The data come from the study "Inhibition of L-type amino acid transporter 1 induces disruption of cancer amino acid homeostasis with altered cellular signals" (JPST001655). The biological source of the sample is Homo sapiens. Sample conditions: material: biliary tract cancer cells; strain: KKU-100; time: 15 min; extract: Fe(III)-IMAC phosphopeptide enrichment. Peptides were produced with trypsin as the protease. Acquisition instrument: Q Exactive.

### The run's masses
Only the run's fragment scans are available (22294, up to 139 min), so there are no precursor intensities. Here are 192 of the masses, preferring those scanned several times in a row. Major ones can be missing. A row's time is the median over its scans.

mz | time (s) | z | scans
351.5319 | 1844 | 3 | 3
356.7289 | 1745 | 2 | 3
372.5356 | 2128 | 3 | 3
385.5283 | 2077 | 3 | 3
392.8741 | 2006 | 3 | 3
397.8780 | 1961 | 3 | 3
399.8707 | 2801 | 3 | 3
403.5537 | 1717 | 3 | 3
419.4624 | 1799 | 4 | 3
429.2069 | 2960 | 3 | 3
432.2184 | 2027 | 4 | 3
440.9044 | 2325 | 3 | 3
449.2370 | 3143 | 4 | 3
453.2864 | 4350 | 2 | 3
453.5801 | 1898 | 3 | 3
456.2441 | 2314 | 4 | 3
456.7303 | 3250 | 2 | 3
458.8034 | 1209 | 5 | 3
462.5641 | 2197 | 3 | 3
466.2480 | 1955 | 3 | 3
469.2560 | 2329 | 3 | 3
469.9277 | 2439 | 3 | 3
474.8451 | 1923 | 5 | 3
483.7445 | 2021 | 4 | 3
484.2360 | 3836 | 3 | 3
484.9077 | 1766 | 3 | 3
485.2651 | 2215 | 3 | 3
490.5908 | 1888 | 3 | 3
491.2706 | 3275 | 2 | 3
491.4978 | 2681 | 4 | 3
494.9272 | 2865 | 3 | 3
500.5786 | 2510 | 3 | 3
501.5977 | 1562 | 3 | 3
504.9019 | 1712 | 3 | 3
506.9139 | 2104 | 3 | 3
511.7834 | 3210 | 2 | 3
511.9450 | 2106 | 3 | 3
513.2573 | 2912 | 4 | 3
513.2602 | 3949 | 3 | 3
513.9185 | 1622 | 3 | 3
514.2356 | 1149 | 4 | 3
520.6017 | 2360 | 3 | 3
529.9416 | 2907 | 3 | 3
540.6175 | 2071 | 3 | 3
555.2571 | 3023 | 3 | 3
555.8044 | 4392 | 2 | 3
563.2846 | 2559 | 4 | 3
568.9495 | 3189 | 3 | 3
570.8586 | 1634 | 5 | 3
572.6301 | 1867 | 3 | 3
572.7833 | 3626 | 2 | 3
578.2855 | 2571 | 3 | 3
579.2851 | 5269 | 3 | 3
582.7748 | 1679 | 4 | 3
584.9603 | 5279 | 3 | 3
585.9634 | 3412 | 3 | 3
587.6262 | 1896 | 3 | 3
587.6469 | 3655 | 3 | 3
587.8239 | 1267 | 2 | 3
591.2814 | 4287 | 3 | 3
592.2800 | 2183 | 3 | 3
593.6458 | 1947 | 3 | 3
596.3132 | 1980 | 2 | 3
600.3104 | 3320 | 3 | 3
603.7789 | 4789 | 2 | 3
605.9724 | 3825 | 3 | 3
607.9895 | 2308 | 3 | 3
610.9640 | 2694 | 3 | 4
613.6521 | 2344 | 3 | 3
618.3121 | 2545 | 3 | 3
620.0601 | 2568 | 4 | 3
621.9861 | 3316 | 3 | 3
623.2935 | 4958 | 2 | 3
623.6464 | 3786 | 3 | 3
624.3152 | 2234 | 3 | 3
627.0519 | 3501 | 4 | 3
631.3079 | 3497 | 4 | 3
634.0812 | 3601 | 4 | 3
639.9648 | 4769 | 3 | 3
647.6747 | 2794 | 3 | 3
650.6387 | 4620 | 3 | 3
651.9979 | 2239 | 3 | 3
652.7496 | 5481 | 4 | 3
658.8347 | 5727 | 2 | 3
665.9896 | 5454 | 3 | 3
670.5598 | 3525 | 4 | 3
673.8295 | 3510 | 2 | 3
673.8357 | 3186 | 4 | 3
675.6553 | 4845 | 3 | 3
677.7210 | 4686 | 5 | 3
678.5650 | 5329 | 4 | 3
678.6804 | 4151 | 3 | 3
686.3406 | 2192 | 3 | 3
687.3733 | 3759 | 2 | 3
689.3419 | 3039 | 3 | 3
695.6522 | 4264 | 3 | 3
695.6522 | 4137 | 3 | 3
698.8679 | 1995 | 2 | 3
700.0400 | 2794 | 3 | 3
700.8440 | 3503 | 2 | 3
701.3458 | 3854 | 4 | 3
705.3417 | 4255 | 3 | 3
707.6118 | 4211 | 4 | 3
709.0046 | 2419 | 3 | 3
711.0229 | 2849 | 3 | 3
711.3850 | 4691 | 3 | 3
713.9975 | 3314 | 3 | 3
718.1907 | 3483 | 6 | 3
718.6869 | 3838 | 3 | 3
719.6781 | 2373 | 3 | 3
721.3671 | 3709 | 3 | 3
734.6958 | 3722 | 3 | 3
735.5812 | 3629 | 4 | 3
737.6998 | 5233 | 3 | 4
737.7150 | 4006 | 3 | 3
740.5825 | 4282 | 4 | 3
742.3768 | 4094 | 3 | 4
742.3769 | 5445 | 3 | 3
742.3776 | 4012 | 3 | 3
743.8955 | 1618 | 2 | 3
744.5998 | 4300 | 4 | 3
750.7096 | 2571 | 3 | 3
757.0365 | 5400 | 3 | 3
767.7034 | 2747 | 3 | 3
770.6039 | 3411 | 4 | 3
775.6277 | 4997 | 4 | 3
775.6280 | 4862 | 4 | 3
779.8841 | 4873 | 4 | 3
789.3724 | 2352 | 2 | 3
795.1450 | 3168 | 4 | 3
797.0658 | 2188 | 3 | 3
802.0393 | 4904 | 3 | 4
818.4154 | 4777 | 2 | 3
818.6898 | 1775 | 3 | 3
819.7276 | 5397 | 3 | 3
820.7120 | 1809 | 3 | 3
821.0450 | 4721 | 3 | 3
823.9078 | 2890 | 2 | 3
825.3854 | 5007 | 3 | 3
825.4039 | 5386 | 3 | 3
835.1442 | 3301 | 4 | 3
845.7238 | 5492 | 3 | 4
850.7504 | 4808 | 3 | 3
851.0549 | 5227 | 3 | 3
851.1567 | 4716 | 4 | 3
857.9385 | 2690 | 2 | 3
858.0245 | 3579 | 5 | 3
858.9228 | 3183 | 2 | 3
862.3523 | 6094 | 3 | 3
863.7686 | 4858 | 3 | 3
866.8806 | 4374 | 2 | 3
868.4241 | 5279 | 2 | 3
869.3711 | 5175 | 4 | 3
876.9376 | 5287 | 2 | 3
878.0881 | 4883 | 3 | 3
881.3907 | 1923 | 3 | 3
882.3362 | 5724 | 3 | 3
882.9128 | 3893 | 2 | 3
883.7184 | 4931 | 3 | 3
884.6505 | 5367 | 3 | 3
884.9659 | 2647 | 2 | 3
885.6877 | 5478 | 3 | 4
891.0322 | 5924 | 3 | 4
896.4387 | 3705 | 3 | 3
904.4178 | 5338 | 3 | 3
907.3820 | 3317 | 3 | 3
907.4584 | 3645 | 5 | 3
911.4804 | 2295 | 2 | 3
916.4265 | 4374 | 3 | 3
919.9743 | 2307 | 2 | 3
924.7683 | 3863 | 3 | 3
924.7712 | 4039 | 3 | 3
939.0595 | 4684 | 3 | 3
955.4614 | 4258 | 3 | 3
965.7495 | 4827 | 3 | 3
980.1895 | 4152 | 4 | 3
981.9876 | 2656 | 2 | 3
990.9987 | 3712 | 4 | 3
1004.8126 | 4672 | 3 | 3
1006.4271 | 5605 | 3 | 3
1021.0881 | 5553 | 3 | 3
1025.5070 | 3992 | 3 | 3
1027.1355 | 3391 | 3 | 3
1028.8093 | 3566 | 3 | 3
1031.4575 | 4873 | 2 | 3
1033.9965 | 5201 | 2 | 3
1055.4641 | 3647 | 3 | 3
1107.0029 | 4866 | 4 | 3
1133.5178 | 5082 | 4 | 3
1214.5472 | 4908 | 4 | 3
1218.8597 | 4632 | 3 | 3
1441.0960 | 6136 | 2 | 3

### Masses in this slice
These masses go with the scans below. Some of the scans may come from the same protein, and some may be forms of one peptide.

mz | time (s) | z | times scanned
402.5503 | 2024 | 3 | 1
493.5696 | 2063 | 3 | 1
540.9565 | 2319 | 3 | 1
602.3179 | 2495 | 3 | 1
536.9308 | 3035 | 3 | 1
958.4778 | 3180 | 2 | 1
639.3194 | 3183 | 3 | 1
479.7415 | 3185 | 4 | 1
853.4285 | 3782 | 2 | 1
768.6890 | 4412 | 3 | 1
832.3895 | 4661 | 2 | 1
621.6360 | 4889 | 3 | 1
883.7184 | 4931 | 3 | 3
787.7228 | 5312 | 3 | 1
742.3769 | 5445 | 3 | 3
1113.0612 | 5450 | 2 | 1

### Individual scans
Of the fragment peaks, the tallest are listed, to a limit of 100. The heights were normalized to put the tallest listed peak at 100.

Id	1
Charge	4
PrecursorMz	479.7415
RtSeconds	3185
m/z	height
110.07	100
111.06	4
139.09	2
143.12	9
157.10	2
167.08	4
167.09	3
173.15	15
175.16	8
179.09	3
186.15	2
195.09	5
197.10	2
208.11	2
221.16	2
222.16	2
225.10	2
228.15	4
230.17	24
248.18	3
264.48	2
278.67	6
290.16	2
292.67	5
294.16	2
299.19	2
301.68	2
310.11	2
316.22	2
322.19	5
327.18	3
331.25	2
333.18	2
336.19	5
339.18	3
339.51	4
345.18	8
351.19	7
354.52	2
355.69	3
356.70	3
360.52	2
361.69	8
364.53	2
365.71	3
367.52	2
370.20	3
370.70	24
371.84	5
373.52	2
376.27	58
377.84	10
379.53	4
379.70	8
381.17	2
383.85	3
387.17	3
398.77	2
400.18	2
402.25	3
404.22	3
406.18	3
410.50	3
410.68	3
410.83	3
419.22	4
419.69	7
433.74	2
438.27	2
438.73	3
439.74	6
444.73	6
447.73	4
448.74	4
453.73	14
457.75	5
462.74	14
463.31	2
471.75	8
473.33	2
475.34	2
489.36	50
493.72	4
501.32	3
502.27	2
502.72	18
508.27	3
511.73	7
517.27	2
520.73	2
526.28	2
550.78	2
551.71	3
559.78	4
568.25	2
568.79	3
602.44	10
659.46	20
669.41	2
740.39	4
Top candidate: [TMT6plex]-S[Phospho]RESS[Phospho]PSHGLLK[TMT6plex] (confidence 0.80); alternatively [TMT6plex]-S[Phospho]RESSPS[Phospho]HGLLK[TMT6plex] (confidence 0.15)
These differ only in where the modification sits.
Protein: Deubiquitinating protein VCPIP1 (VCPIP1, Q96JH7)
Fragment annotation (best match): 110.07 imm H | 167.09 internal-HG-CO | 195.09 internal-HG | 197.10 internal-SH-CO | 225.10 internal-SH | 228.15 b2-H3PO4++ | 230.17 intact tag | 292.67 b3-H3PO4++ | 336.19 b4-H3PO4++ | 376.27 y1+ | 398.77 y5++ | 419.69 b5-H3PO4++ | 489.36 y2+ | 511.73 b7-H3PO4++ | 551.71 b7-H2O++ | 602.44 y3+ | 659.46 y4+

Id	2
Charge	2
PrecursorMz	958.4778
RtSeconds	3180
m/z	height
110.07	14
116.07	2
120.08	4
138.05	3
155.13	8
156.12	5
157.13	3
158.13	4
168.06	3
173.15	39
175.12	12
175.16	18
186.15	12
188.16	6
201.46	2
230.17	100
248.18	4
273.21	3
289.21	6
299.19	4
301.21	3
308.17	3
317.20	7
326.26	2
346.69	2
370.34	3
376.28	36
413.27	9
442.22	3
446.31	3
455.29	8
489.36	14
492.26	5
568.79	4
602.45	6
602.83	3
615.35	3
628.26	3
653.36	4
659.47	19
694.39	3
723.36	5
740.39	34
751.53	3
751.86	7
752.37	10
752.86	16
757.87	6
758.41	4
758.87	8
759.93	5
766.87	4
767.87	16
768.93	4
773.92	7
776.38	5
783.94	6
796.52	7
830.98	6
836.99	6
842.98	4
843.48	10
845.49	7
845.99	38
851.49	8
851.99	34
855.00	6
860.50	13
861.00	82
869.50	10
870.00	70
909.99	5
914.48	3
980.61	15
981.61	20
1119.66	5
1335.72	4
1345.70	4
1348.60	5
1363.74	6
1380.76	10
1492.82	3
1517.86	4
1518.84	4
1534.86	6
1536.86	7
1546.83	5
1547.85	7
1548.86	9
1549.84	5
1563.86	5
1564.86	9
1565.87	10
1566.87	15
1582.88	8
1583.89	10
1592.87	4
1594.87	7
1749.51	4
Top candidate: [TMT6plex]-S[Phospho]RESS[Phospho]PSHGLLK[TMT6plex] (confidence 0.35); alternatively [TMT6plex]-SRES[Phospho]S[Phospho]PSHGLLK[TMT6plex] (confidence 0.35); alternatively [TMT6plex]-S[Phospho]RES[Phospho]SPSHGLLK[TMT6plex] (confidence 0.15)
These differ only in where the modification sits.
Protein: Deubiquitinating protein VCPIP1 (VCPIP1, Q96JH7)
Fragment annotation (best match): 110.07 imm H | 230.17 intact tag | 376.28 y1+ | 455.29 b2-H3PO4+ | 489.36 y2+ | 602.45 y3+ | 659.47 y4+ | 796.52 y5+ | 980.61 y7+

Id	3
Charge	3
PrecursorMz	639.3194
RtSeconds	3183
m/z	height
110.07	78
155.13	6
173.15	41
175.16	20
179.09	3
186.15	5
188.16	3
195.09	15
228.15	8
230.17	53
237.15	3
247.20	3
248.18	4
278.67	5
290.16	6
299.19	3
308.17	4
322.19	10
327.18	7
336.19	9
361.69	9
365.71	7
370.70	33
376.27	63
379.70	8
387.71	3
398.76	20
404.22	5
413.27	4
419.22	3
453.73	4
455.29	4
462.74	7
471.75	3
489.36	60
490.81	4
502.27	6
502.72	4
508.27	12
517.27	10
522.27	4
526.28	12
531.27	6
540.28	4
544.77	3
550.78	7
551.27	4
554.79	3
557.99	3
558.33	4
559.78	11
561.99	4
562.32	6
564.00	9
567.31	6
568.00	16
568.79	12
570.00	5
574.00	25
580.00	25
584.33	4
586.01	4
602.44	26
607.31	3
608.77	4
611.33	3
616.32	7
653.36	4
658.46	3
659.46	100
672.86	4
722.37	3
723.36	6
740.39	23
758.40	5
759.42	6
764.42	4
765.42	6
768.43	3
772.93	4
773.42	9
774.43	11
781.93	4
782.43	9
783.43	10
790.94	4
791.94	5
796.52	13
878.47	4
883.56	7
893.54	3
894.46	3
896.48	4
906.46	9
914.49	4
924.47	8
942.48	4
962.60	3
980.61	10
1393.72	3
Top candidate: [TMT6plex]-S[Phospho]RESS[Phospho]PSHGLLK[TMT6plex] (confidence 0.85); alternatively [TMT6plex]-S[Phospho]RESSPS[Phospho]HGLLK[TMT6plex] (confidence 0.05)
These differ only in where the modification sits.
Protein: Deubiquitinating protein VCPIP1 (VCPIP1, Q96JH7)
Fragment annotation (best match): 110.07 imm H | 228.15 b2-H3PO4++ | 230.17 intact tag | 308.17 internal-HGL | 336.19 b4-H3PO4++ | 376.27 y1+ | 398.76 y5++ | 455.29 b2-H3PO4+ | 489.36 y2+ | 490.81 y7++ | 584.33 b3-H3PO4+ | 602.44 y3+ | 608.77 b9-H3PO4++ | 659.46 y4+ | 796.52 y5+ | 883.56 y6+ | 962.60 y7-H2O+ | 980.61 y7+

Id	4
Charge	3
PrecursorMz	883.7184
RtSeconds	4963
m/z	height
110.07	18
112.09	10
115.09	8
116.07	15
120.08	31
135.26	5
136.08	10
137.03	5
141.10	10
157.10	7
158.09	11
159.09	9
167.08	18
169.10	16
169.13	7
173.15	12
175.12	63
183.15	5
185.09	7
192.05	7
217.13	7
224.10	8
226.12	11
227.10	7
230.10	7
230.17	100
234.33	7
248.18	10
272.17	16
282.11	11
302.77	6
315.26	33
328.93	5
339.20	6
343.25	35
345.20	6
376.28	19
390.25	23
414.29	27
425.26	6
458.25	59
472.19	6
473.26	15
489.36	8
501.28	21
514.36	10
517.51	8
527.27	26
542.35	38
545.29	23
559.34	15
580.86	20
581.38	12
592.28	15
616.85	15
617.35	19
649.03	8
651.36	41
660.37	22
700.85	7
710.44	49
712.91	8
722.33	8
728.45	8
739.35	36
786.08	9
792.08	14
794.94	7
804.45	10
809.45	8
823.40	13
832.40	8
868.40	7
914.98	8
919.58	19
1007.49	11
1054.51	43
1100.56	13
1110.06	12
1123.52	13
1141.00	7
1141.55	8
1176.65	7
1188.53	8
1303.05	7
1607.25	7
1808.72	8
Top candidate: unassigned

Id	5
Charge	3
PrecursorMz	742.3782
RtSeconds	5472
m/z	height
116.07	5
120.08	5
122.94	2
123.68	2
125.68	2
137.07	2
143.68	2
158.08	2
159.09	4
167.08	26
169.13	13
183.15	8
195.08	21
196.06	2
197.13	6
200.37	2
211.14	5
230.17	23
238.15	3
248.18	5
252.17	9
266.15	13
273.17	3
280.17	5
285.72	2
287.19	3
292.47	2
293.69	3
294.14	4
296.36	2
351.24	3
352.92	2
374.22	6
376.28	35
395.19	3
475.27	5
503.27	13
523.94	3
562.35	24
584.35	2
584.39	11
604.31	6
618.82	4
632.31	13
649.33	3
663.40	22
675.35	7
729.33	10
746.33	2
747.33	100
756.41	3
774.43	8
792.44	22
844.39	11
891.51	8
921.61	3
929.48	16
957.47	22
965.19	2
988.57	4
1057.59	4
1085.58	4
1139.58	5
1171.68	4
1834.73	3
Top candidate: [TMT6plex]-GSEEDPLLS[Phospho]PVETWK[TMT6plex] (confidence 0.99)
Protein: Rho GTPase-activating protein 5 (ARHGAP5, Q13017)
Fragment annotation: 159.09 imm W | 169.13 internal-PV-CO | 183.15 internal-PL-CO | 197.13 internal-PV | 211.14 internal-PL | 230.17 intact tag | 273.17 y2-NH3++ | 287.19 b1+ | 374.22 b2+ | 376.28 y1+ | 475.27 a3+ | 503.27 b3+ | 562.35 y2+ | 604.31 a4+ | 632.31 b4+ | 663.40 y3+ | 729.33 b5-H2O+ | 747.33 b5+ | 774.43 y4-H2O+ | 792.44 y4+ | 844.39 b6+ | 891.51 y5+ | 929.48 a7+ | 957.47 b7+ | 988.57 y6+ | 1057.59 y7-H3PO4+ | 1139.58 b9-H3PO4+

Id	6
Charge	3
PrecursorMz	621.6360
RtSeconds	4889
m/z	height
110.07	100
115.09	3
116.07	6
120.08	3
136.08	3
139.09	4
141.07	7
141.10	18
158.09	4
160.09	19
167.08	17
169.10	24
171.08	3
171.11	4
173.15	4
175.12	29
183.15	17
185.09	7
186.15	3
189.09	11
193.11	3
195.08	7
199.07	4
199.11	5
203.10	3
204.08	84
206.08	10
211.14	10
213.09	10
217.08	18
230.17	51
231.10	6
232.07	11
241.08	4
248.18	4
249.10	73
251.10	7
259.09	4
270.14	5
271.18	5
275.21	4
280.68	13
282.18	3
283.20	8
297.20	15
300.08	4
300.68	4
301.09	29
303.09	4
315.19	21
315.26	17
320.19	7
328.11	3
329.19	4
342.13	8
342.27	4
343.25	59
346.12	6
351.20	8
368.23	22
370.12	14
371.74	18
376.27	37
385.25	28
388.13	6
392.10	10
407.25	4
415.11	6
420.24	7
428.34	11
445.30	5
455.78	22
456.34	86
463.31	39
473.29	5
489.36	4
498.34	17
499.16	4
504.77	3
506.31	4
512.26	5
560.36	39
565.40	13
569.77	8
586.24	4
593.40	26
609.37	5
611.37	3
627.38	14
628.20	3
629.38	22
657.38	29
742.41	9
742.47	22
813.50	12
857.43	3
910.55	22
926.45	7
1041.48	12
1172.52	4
Top candidate: [TMT6plex]-LLHMDS[Phospho]DDEIPIR (confidence 0.99)
Protein: Centrosome and spindle pole-associated protein 1 (CSPP1, Q1MSJ5)
Fragment annotation: 110.07 imm H | 158.09 y1-NH3+ | 175.12 y1+ | 230.17 intact tag | 271.18 y2-NH3+ | 297.20 b3++ | 315.26 a1+ | 343.25 b1+ | 368.23 y3-NH3+ | 385.25 y3+ | 420.24 b5++ | 428.34 a2+ | 456.34 b2+ | 498.34 y4+ | 512.26 b7-H3PO4++ | 565.40 a3+ | 569.77 b8-H3PO4++ | 593.40 b3+ | 609.37 y5-H2O+ | 627.38 y5+ | 742.41 y6+ | 857.43 y7+ | 926.45 y8-H3PO4+ | 1041.48 y9-H3PO4+ | 1172.52 y10-H3PO4+

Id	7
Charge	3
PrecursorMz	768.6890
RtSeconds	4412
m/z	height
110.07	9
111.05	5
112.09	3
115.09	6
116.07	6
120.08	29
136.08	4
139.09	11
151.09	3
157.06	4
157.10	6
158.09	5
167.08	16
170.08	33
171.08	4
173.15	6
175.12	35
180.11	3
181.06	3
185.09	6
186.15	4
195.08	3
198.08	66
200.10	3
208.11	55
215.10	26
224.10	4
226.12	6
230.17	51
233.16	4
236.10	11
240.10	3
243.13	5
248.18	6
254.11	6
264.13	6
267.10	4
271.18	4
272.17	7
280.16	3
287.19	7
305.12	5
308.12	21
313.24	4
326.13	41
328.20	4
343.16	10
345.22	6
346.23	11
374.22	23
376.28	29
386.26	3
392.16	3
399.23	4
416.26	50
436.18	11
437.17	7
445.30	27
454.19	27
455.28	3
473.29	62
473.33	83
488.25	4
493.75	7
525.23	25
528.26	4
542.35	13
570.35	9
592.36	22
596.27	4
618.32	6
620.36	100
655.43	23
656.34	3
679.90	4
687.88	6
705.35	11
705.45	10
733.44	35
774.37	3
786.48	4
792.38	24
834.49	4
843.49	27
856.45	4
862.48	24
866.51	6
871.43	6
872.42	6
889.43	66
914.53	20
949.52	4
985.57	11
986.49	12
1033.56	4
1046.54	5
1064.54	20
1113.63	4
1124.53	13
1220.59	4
Top candidate: [TMT6plex]-GSVFLESDSS[Phospho]PPSSSDAGLR (confidence 0.95); alternatively [TMT6plex]-GSVFLESDS[Phospho]SPPSSSDAGLR (confidence 0.05)
These differ only in where the modification sits.
Protein: TBC1 domain family member 16 (TBC1D16, Q8TBP0)
Fragment annotation (best match): 112.09 imm R-NH3 | 120.08 imm F | 157.10 internal-PS-CO | 158.09 y1-NH3+ | 167.08 internal-PS-H2O | 175.12 y1+ | 185.09 internal-PS | 230.17 intact tag | 243.13 internal-LE | 271.18 y2-NH3+ | 287.19 b1+ | 328.20 y3-NH3+ | 345.22 y3+ | 346.23 a2+ | 374.22 b2+ | 399.23 y4-NH3+ | 416.26 y4+ | 445.30 a3+ | 455.28 b3-H2O+ | 473.29 b3+ | 493.75 y10++ | 528.26 y11-H3PO4++ | 592.36 a4+ | 618.32 y6+ | 620.36 b4+ | 705.35 y7+ | 705.45 a5+ | 733.44 b5+ | 774.37 y8-H2O+ | 792.38 y8+ | 834.49 a6+ | 862.48 b6+ | 871.43 y9-H2O+ | 889.43 y9+ | 949.52 b7+ | 986.49 y10+ | 1046.54 b8-H2O+ | 1064.54 b8+ | 1220.59 b10-H3PO4+

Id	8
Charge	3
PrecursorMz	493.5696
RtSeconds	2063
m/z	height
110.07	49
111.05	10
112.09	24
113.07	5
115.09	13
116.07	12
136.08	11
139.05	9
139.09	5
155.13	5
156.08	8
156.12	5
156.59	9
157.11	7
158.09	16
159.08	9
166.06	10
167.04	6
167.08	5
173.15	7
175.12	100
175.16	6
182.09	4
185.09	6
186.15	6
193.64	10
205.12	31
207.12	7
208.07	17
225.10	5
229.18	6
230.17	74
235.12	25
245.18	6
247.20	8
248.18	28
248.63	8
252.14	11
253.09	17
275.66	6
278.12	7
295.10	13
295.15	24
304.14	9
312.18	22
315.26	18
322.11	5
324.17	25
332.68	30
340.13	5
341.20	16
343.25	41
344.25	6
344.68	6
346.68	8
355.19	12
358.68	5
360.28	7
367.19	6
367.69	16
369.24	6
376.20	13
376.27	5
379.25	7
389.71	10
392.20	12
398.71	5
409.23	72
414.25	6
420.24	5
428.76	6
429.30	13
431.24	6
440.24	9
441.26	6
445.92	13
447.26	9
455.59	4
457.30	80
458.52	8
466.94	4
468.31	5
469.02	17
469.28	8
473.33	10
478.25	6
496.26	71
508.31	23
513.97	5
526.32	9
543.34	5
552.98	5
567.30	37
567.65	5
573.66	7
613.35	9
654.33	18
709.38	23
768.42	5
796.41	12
Top candidate: [TMT6plex]-LNS[Phospho]SNSASPHR (confidence 0.50); alternatively [TMT6plex]-LNSS[Phospho]NSASPHR (confidence 0.45)
These differ only in where the modification sits.
Protein: E3 SUMO-protein ligase RanBP2 (RANBP2, P49792)
Fragment annotation (best match): 110.07 imm H | 112.09 imm R-NH3 | 156.59 y2++ | 157.11 y1-H2O+ | 158.09 y1-NH3+ | 159.08 internal-SA | 167.08 internal-SP-H2O | 175.12 y1+ | 185.09 internal-SP | 205.12 y3++ | 207.12 internal-PH-CO | 230.17 intact tag | 235.12 internal-PH | 248.63 y4++ | 295.15 y2-NH3+ | 312.18 y2+ | 315.26 a1+ | 343.25 b1+ | 392.20 y3-NH3+ | 409.23 y3+ | 429.30 a2+ | 457.30 b2+ | 478.25 y4-H2O+ | 496.26 y4+ | 526.32 b3-H3PO4+ | 567.30 y5+ | 613.35 b4-H3PO4+ | 654.33 y6+

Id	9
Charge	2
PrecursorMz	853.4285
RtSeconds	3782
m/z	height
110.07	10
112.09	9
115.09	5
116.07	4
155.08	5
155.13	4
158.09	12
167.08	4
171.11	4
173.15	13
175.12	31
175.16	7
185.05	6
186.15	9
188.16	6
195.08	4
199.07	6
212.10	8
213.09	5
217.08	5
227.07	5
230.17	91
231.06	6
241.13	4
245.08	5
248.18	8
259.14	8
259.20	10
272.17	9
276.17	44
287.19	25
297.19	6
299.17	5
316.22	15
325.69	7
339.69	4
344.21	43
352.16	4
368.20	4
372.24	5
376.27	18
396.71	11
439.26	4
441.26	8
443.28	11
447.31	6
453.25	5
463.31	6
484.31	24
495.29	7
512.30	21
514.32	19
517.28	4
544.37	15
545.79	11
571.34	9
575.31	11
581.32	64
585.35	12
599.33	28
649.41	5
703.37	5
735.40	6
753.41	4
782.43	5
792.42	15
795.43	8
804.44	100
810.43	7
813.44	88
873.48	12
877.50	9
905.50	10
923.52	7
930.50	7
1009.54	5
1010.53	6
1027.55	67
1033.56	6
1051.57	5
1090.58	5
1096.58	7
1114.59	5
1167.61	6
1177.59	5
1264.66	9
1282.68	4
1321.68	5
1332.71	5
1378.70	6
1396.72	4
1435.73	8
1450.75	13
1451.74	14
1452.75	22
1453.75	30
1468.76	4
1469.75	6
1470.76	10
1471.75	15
Top candidate: [TMT6plex]-GGPAS[Phospho]PGGLQGLETR (confidence 0.99)
Protein: Holliday junction recognition protein (HJURP, Q8NCD3)
Fragment annotation: 112.09 imm R-NH3 | 155.08 internal-GP | 158.09 y1-NH3+ | 171.11 internal-GL | 175.12 y1+ | 212.10 internal-PGG | 230.17 intact tag | 259.14 y2-NH3+ | 259.20 a1+ | 276.17 y2+ | 287.19 b1+ | 299.17 internal-GLQ | 316.22 a2+ | 344.21 b2+ | 441.26 b3+ | 484.31 a4+ | 512.30 b4+ | 575.31 y5+ | 581.32 b5-H3PO4+ | 703.37 y6+ | 735.40 b7-H3PO4+ | 792.42 b8-H3PO4+ | 804.44 precursor-H3PO4++ | 873.48 y8+ | 905.50 b9-H3PO4+ | 930.50 y9+ | 1009.54 y10-H2O+ | 1010.53 y10-NH3+ | 1027.55 y10+ | 1033.56 b10-H3PO4+ | 1090.58 b11-H3PO4+ | 1096.58 y11-H3PO4+ | 1167.61 y12-H3PO4+ | 1264.66 y13-H3PO4+ | 1321.68 y14-H3PO4+ | 1332.71 b13-H3PO4+

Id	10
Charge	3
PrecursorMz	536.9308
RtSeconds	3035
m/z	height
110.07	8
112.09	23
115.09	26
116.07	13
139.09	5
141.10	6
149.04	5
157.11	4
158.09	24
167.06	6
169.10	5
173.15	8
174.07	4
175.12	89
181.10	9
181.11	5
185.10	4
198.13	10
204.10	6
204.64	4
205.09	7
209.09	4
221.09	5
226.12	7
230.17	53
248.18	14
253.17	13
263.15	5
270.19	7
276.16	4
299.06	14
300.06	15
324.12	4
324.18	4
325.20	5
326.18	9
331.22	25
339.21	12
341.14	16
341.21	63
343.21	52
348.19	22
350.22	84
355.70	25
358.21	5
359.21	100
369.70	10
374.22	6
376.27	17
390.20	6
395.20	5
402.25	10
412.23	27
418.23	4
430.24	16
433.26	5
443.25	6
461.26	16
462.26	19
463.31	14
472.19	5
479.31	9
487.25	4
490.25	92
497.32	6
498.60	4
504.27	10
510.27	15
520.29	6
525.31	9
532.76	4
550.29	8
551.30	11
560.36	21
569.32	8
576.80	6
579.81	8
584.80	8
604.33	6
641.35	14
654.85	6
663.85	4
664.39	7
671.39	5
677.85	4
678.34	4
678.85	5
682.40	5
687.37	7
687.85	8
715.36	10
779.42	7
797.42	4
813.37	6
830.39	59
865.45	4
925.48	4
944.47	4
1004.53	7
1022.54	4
Top candidate: [TMT6plex]-EMPQDLRS[Phospho]PAR (confidence 0.99)
Protein: Small glutamine-rich tetratricopeptide repeat-containing protein alpha (SGTA, O43765)
Fragment annotation: 112.09 imm R-NH3 | 141.10 internal-PA-CO | 157.11 y1-H2O+ | 158.09 y1-NH3+ | 169.10 internal-PA | 175.12 y1+ | 226.12 internal-PQ | 230.17 intact tag | 270.19 internal-LR | 325.20 y3-H2O+ | 326.18 y3-NH3+ | 331.22 a1+ | 341.14 internal-PQD | 341.21 y6-H3PO4++ | 343.21 y3+ | 359.21 b1+ | 390.20 y6++ | 412.23 y4-H3PO4+ | 462.26 a2+ | 472.19 internal-MPQD | 490.25 b2+ | 504.27 precursor-H3PO4+++ | 550.29 b7++ | 576.80 y10-H3PO4++ | 584.80 b8-H3PO4++ | 687.37 a4+ | 715.36 b4+ | 813.37 b5-NH3+ | 830.39 b5+

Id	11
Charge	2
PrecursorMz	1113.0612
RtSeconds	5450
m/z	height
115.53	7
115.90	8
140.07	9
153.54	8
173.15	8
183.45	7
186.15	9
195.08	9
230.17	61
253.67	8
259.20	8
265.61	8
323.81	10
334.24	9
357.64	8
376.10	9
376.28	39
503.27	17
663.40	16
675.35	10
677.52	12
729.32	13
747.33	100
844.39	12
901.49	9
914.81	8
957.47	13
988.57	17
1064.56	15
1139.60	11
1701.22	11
Same neutral mass as scan 5, in a different charge state and at about the same time. Recurring here: scan 5's b3+, b5+, b6+, b7+, y1+, y3+ and y6+.
Top candidate: [TMT6plex]-GSEEDPLLS[Phospho]PVETWK[TMT6plex] (confidence 0.99)
Protein: Rho GTPase-activating protein 5 (ARHGAP5, Q13017)
Fragment annotation: 230.17 intact tag | 259.20 a1+ | 376.28 y1+ | 503.27 b3+ | 663.40 y3+ | 729.32 b5-H2O+ | 747.33 b5+ | 844.39 b6+ | 957.47 b7+ | 988.57 y6+

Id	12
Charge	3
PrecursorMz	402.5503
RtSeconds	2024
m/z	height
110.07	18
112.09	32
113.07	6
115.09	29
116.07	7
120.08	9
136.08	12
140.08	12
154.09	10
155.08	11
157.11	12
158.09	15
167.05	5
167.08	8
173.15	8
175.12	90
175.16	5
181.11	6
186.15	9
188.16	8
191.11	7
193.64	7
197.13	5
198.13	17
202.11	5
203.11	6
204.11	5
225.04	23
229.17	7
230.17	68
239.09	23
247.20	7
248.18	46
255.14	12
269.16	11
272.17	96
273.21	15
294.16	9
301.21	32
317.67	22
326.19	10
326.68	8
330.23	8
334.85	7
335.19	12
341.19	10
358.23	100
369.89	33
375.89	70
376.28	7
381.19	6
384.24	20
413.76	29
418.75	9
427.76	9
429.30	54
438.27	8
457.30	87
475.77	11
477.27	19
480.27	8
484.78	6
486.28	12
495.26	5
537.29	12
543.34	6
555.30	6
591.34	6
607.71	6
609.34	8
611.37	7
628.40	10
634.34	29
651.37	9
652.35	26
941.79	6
Top candidate: [TMT6plex]-AGVPGRS[Phospho]PR (confidence 0.99)
Protein: Zinc finger translocation-associated protein (ZFTA, C9JLR9)
Fragment annotation: 112.09 imm R-NH3 | 155.08 internal-PG | 157.11 y1-H2O+ | 158.09 y1-NH3+ | 175.12 y1+ | 197.13 internal-VP | 230.17 intact tag | 255.14 y2-NH3+ | 272.17 y2+ | 273.21 a1+ | 301.21 b1+ | 326.19 y6-H3PO4++ | 330.23 a2+ | 341.19 y3-H3PO4+ | 358.23 b2+ | 369.89 precursor-H3PO4+++ | 384.24 b6++ | 418.75 b7-H3PO4++ | 429.30 a3+ | 457.30 b3+ | 611.37 b5+ | 651.37 y6-H3PO4+

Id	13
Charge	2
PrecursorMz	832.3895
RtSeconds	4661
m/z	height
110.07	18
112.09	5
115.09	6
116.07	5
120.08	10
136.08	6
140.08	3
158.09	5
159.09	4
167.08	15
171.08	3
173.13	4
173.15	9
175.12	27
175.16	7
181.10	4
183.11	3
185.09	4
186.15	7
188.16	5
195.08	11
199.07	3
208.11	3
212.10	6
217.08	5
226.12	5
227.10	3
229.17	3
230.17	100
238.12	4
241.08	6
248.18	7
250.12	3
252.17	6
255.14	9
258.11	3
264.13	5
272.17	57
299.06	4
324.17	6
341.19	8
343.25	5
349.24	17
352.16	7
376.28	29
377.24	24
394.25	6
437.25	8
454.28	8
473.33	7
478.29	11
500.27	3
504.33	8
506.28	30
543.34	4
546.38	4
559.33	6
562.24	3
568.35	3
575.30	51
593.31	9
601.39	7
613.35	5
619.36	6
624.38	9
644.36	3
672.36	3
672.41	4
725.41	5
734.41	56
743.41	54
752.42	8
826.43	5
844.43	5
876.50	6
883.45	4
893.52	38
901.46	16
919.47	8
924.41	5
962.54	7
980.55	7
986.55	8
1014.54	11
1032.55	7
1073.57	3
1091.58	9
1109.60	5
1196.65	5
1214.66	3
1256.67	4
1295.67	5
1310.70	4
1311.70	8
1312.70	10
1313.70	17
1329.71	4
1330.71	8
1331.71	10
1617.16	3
Top candidate: [TMT6plex]-FES[Phospho]PATGILS[Phospho]PR (confidence 0.99)
Protein: E3 SUMO-protein ligase RanBP2 (RANBP2, P49792)
Fragment annotation: 112.09 imm R-NH3 | 120.08 imm F | 158.09 y1-NH3+ | 175.12 y1+ | 230.17 intact tag | 255.14 y2-NH3+ | 272.17 y2+ | 341.19 y3-H3PO4+ | 349.24 a1+ | 377.24 b1+ | 454.28 y4-H3PO4+ | 478.29 a2+ | 506.28 b2+ | 575.30 b3-H3PO4+ | 624.38 y6-H3PO4+ | 672.36 b4-H3PO4+ | 844.43 b6-H3PO4+ | 893.52 y9-H3PO4+ | 901.46 b7-H3PO4+ | 924.41 b6-H2O+ | 1014.54 b8-H3PO4+

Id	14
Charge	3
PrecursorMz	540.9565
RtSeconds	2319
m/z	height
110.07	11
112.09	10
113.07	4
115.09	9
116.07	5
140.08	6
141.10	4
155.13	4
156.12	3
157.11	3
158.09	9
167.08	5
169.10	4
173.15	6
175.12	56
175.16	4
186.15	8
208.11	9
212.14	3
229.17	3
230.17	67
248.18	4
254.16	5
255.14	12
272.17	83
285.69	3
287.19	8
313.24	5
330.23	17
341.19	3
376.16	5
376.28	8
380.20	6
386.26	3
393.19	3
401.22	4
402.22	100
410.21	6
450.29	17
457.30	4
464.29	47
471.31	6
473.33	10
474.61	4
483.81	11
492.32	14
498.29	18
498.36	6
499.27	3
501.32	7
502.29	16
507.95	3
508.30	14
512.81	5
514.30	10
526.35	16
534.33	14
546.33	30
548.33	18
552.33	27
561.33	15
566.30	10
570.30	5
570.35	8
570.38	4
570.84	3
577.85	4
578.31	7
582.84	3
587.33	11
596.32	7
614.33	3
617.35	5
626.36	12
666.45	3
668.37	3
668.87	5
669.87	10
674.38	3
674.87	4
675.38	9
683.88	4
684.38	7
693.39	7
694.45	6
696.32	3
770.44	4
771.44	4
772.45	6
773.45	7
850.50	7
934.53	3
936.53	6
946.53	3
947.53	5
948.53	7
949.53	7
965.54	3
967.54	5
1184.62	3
Top candidate: [TMT6plex]-GDPAK[TMT6plex]PASS[Phospho]PR (confidence 0.95)
Protein: Holliday junction recognition protein (HJURP, Q8NCD3)
Fragment annotation: 112.09 imm R-NH3 | 157.11 y1-H2O+ | 158.09 y1-NH3+ | 175.12 y1+ | 230.17 intact tag | 254.16 y2-H2O+ | 255.14 y2-NH3+ | 272.17 y2+ | 287.19 b1+ | 341.19 y3-H3PO4+ | 402.22 b2+ | 464.29 b5++ | 499.27 b3+ | 508.30 precursor-H3PO4+++ | 512.81 b6++ | 526.35 internal-PAK[TMT6plex] | 548.33 b7++ | 561.33 y9-H3PO4++ | 582.84 b8-H2O++ | 596.32 y6-H3PO4+ | 626.36 b9-H3PO4++ | 694.45 internal-PAK[TMT6plex]PA

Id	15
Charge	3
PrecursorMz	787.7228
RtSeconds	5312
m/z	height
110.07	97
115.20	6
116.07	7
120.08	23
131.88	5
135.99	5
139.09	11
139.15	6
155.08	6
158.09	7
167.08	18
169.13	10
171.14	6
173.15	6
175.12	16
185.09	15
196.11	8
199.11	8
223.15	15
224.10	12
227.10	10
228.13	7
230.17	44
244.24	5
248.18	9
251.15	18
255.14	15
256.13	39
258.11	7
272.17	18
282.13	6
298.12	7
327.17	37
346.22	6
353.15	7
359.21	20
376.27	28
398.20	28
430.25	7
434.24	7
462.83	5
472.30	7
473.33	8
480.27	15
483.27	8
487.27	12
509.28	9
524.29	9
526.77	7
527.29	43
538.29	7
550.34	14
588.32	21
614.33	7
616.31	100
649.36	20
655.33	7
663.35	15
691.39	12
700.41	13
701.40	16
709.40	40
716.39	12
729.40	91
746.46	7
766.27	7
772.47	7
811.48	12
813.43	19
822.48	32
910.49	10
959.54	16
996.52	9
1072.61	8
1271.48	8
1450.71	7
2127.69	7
Top candidate: [TMT6plex]-EAGELPTS[Phospho]PLHLLS[Phospho]PGTPR (confidence 0.80); alternatively [TMT6plex]-EAGELPT[Phospho]SPLHLLS[Phospho]PGTPR (confidence 0.15)
These differ only in where the modification sits.
Protein: Lethal(3)malignant brain tumor-like protein 2 (L3MBTL2, Q969R5)
Fragment annotation (best match): 110.07 imm H | 155.08 internal-PG | 158.09 y1-NH3+ | 175.12 y1+ | 199.11 internal-PT | 223.15 internal-LH-CO | 230.17 intact tag | 251.15 internal-LH | 255.14 y2-NH3+ | 256.13 internal-PGT | 258.11 internal-AGE | 272.17 y2+ | 359.21 b1+ | 430.25 b2+ | 480.27 y9-H3PO4++ | 487.27 b3+ | 509.28 y5-H2O+ | 527.29 y5+ | 588.32 a4+ | 616.31 b4+ | 701.40 a5+ | 709.40 y7-H3PO4+ | 729.40 b5+ | 822.48 y8-H3PO4+ | 959.54 y9-H3PO4+ | 996.52 b8-H3PO4+ | 1072.61 y10-H3PO4+

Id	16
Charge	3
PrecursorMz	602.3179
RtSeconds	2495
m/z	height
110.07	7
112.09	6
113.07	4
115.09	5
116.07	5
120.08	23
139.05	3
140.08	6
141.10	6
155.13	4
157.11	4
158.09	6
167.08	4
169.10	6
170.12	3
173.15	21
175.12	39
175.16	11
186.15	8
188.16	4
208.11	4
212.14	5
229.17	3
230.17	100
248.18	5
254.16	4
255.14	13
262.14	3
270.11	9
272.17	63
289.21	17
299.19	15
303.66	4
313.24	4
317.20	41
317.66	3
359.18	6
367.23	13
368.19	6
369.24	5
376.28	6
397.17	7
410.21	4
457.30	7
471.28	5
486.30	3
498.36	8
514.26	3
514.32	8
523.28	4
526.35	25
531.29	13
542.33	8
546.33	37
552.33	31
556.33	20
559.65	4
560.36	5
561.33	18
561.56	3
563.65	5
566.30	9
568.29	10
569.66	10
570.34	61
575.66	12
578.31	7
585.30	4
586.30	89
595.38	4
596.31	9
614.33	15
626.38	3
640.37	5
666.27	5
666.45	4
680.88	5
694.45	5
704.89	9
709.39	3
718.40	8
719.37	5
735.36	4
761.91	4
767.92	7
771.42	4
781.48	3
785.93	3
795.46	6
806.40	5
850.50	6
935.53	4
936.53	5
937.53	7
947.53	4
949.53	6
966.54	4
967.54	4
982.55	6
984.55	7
Relative to scan 14, this peptide measures about 184.08 Da heavier. Shared peaks include that scan's y1+ and y2+. Shifted by that mass, divided by the ion's charge: that scan's b1+ to 471.28 (b3+ here), b2+ to 586.30 (b4+ here), b5++ to 556.33 (b7++ here), b7++ to 640.37 (b9++ here).
Top candidate: [TMT6plex]-SPGDPAK[TMT6plex]PASS[Phospho]PR (confidence 0.90)
Protein: Holliday junction recognition protein (HJURP, Q8NCD3)
Fragment annotation: 112.09 imm R-NH3 | 157.11 y1-H2O+ | 158.09 y1-NH3+ | 175.12 y1+ | 230.17 intact tag | 254.16 y2-H2O+ | 255.14 y2-NH3+ | 270.11 internal-PGD | 272.17 y2+ | 289.21 a1+ | 317.20 b1+ | 471.28 b3+ | 526.35 internal-PAK[TMT6plex] | 556.33 b7++ | 561.33 y9-H3PO4++ | 568.29 b4-H2O+ | 569.66 precursor-H3PO4+++ | 586.30 b4+ | 596.31 precursor-H2O+++ | 640.37 b9++ | 694.45 internal-PAK[TMT6plex]PA | 718.40 b11-H3PO4++ | 781.48 internal-PAK[TMT6plex]PAS | 795.46 internal-PGDPAK[TMT6plex]

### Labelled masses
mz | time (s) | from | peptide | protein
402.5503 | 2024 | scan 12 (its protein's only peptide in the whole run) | [TMT6plex]-AGVPGRS[Phospho]PR | ZFTA (rests on one peptide)
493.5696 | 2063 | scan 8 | [TMT6plex]-LNS[Phospho]SNSASPHR (site uncertain) | RANBP2
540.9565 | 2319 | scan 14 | [TMT6plex]-GDPAK[TMT6plex]PASS[Phospho]PR | HJURP
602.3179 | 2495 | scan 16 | [TMT6plex]-SPGDPAK[TMT6plex]PASS[Phospho]PR | HJURP
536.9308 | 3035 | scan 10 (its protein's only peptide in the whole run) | [TMT6plex]-EMPQDLRS[Phospho]PAR | SGTA (rests on one peptide)
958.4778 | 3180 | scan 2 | [TMT6plex]-S[Phospho]RESS[Phospho]PSHGLLK[TMT6plex] (site uncertain) | VCPIP1
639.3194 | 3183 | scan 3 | [TMT6plex]-S[Phospho]RESS[Phospho]PSHGLLK[TMT6plex] (site uncertain) | VCPIP1
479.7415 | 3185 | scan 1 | [TMT6plex]-S[Phospho]RESS[Phospho]PSHGLLK[TMT6plex] (site uncertain) | VCPIP1
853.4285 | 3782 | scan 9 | [TMT6plex]-GGPAS[Phospho]PGGLQGLETR | HJURP
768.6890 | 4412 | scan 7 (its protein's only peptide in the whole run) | [TMT6plex]-GSVFLESDSS[Phospho]PPSSSDAGLR (site uncertain) | TBC1D16 (rests on one peptide)
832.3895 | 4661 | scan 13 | [TMT6plex]-FES[Phospho]PATGILS[Phospho]PR | RANBP2
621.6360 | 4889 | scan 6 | [TMT6plex]-LLHMDS[Phospho]DDEIPIR | CSPP1
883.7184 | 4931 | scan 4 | not assigned | -
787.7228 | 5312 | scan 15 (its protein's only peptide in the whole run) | [TMT6plex]-EAGELPTS[Phospho]PLHLLS[Phospho]PGTPR (site uncertain) | L3MBTL2 (rests on one peptide)
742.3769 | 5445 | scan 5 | [TMT6plex]-GSEEDPLLS[Phospho]PVETWK[TMT6plex] | ARHGAP5
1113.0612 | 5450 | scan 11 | [TMT6plex]-GSEEDPLLS[Phospho]PVETWK[TMT6plex] | ARHGAP5

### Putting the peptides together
- Scans 8 and 13: 2 peptides of E3 SUMO-protein ligase RanBP2 (RANBP2, P49792). These scans cover residues 830-840 and 946-957 of its 3224 residues.
- Scans 9, 14 and 16: 3 peptides of Holliday junction recognition protein (HJURP, Q8NCD3). These scans cover residues 201-213 and 469-483 of its 748 residues.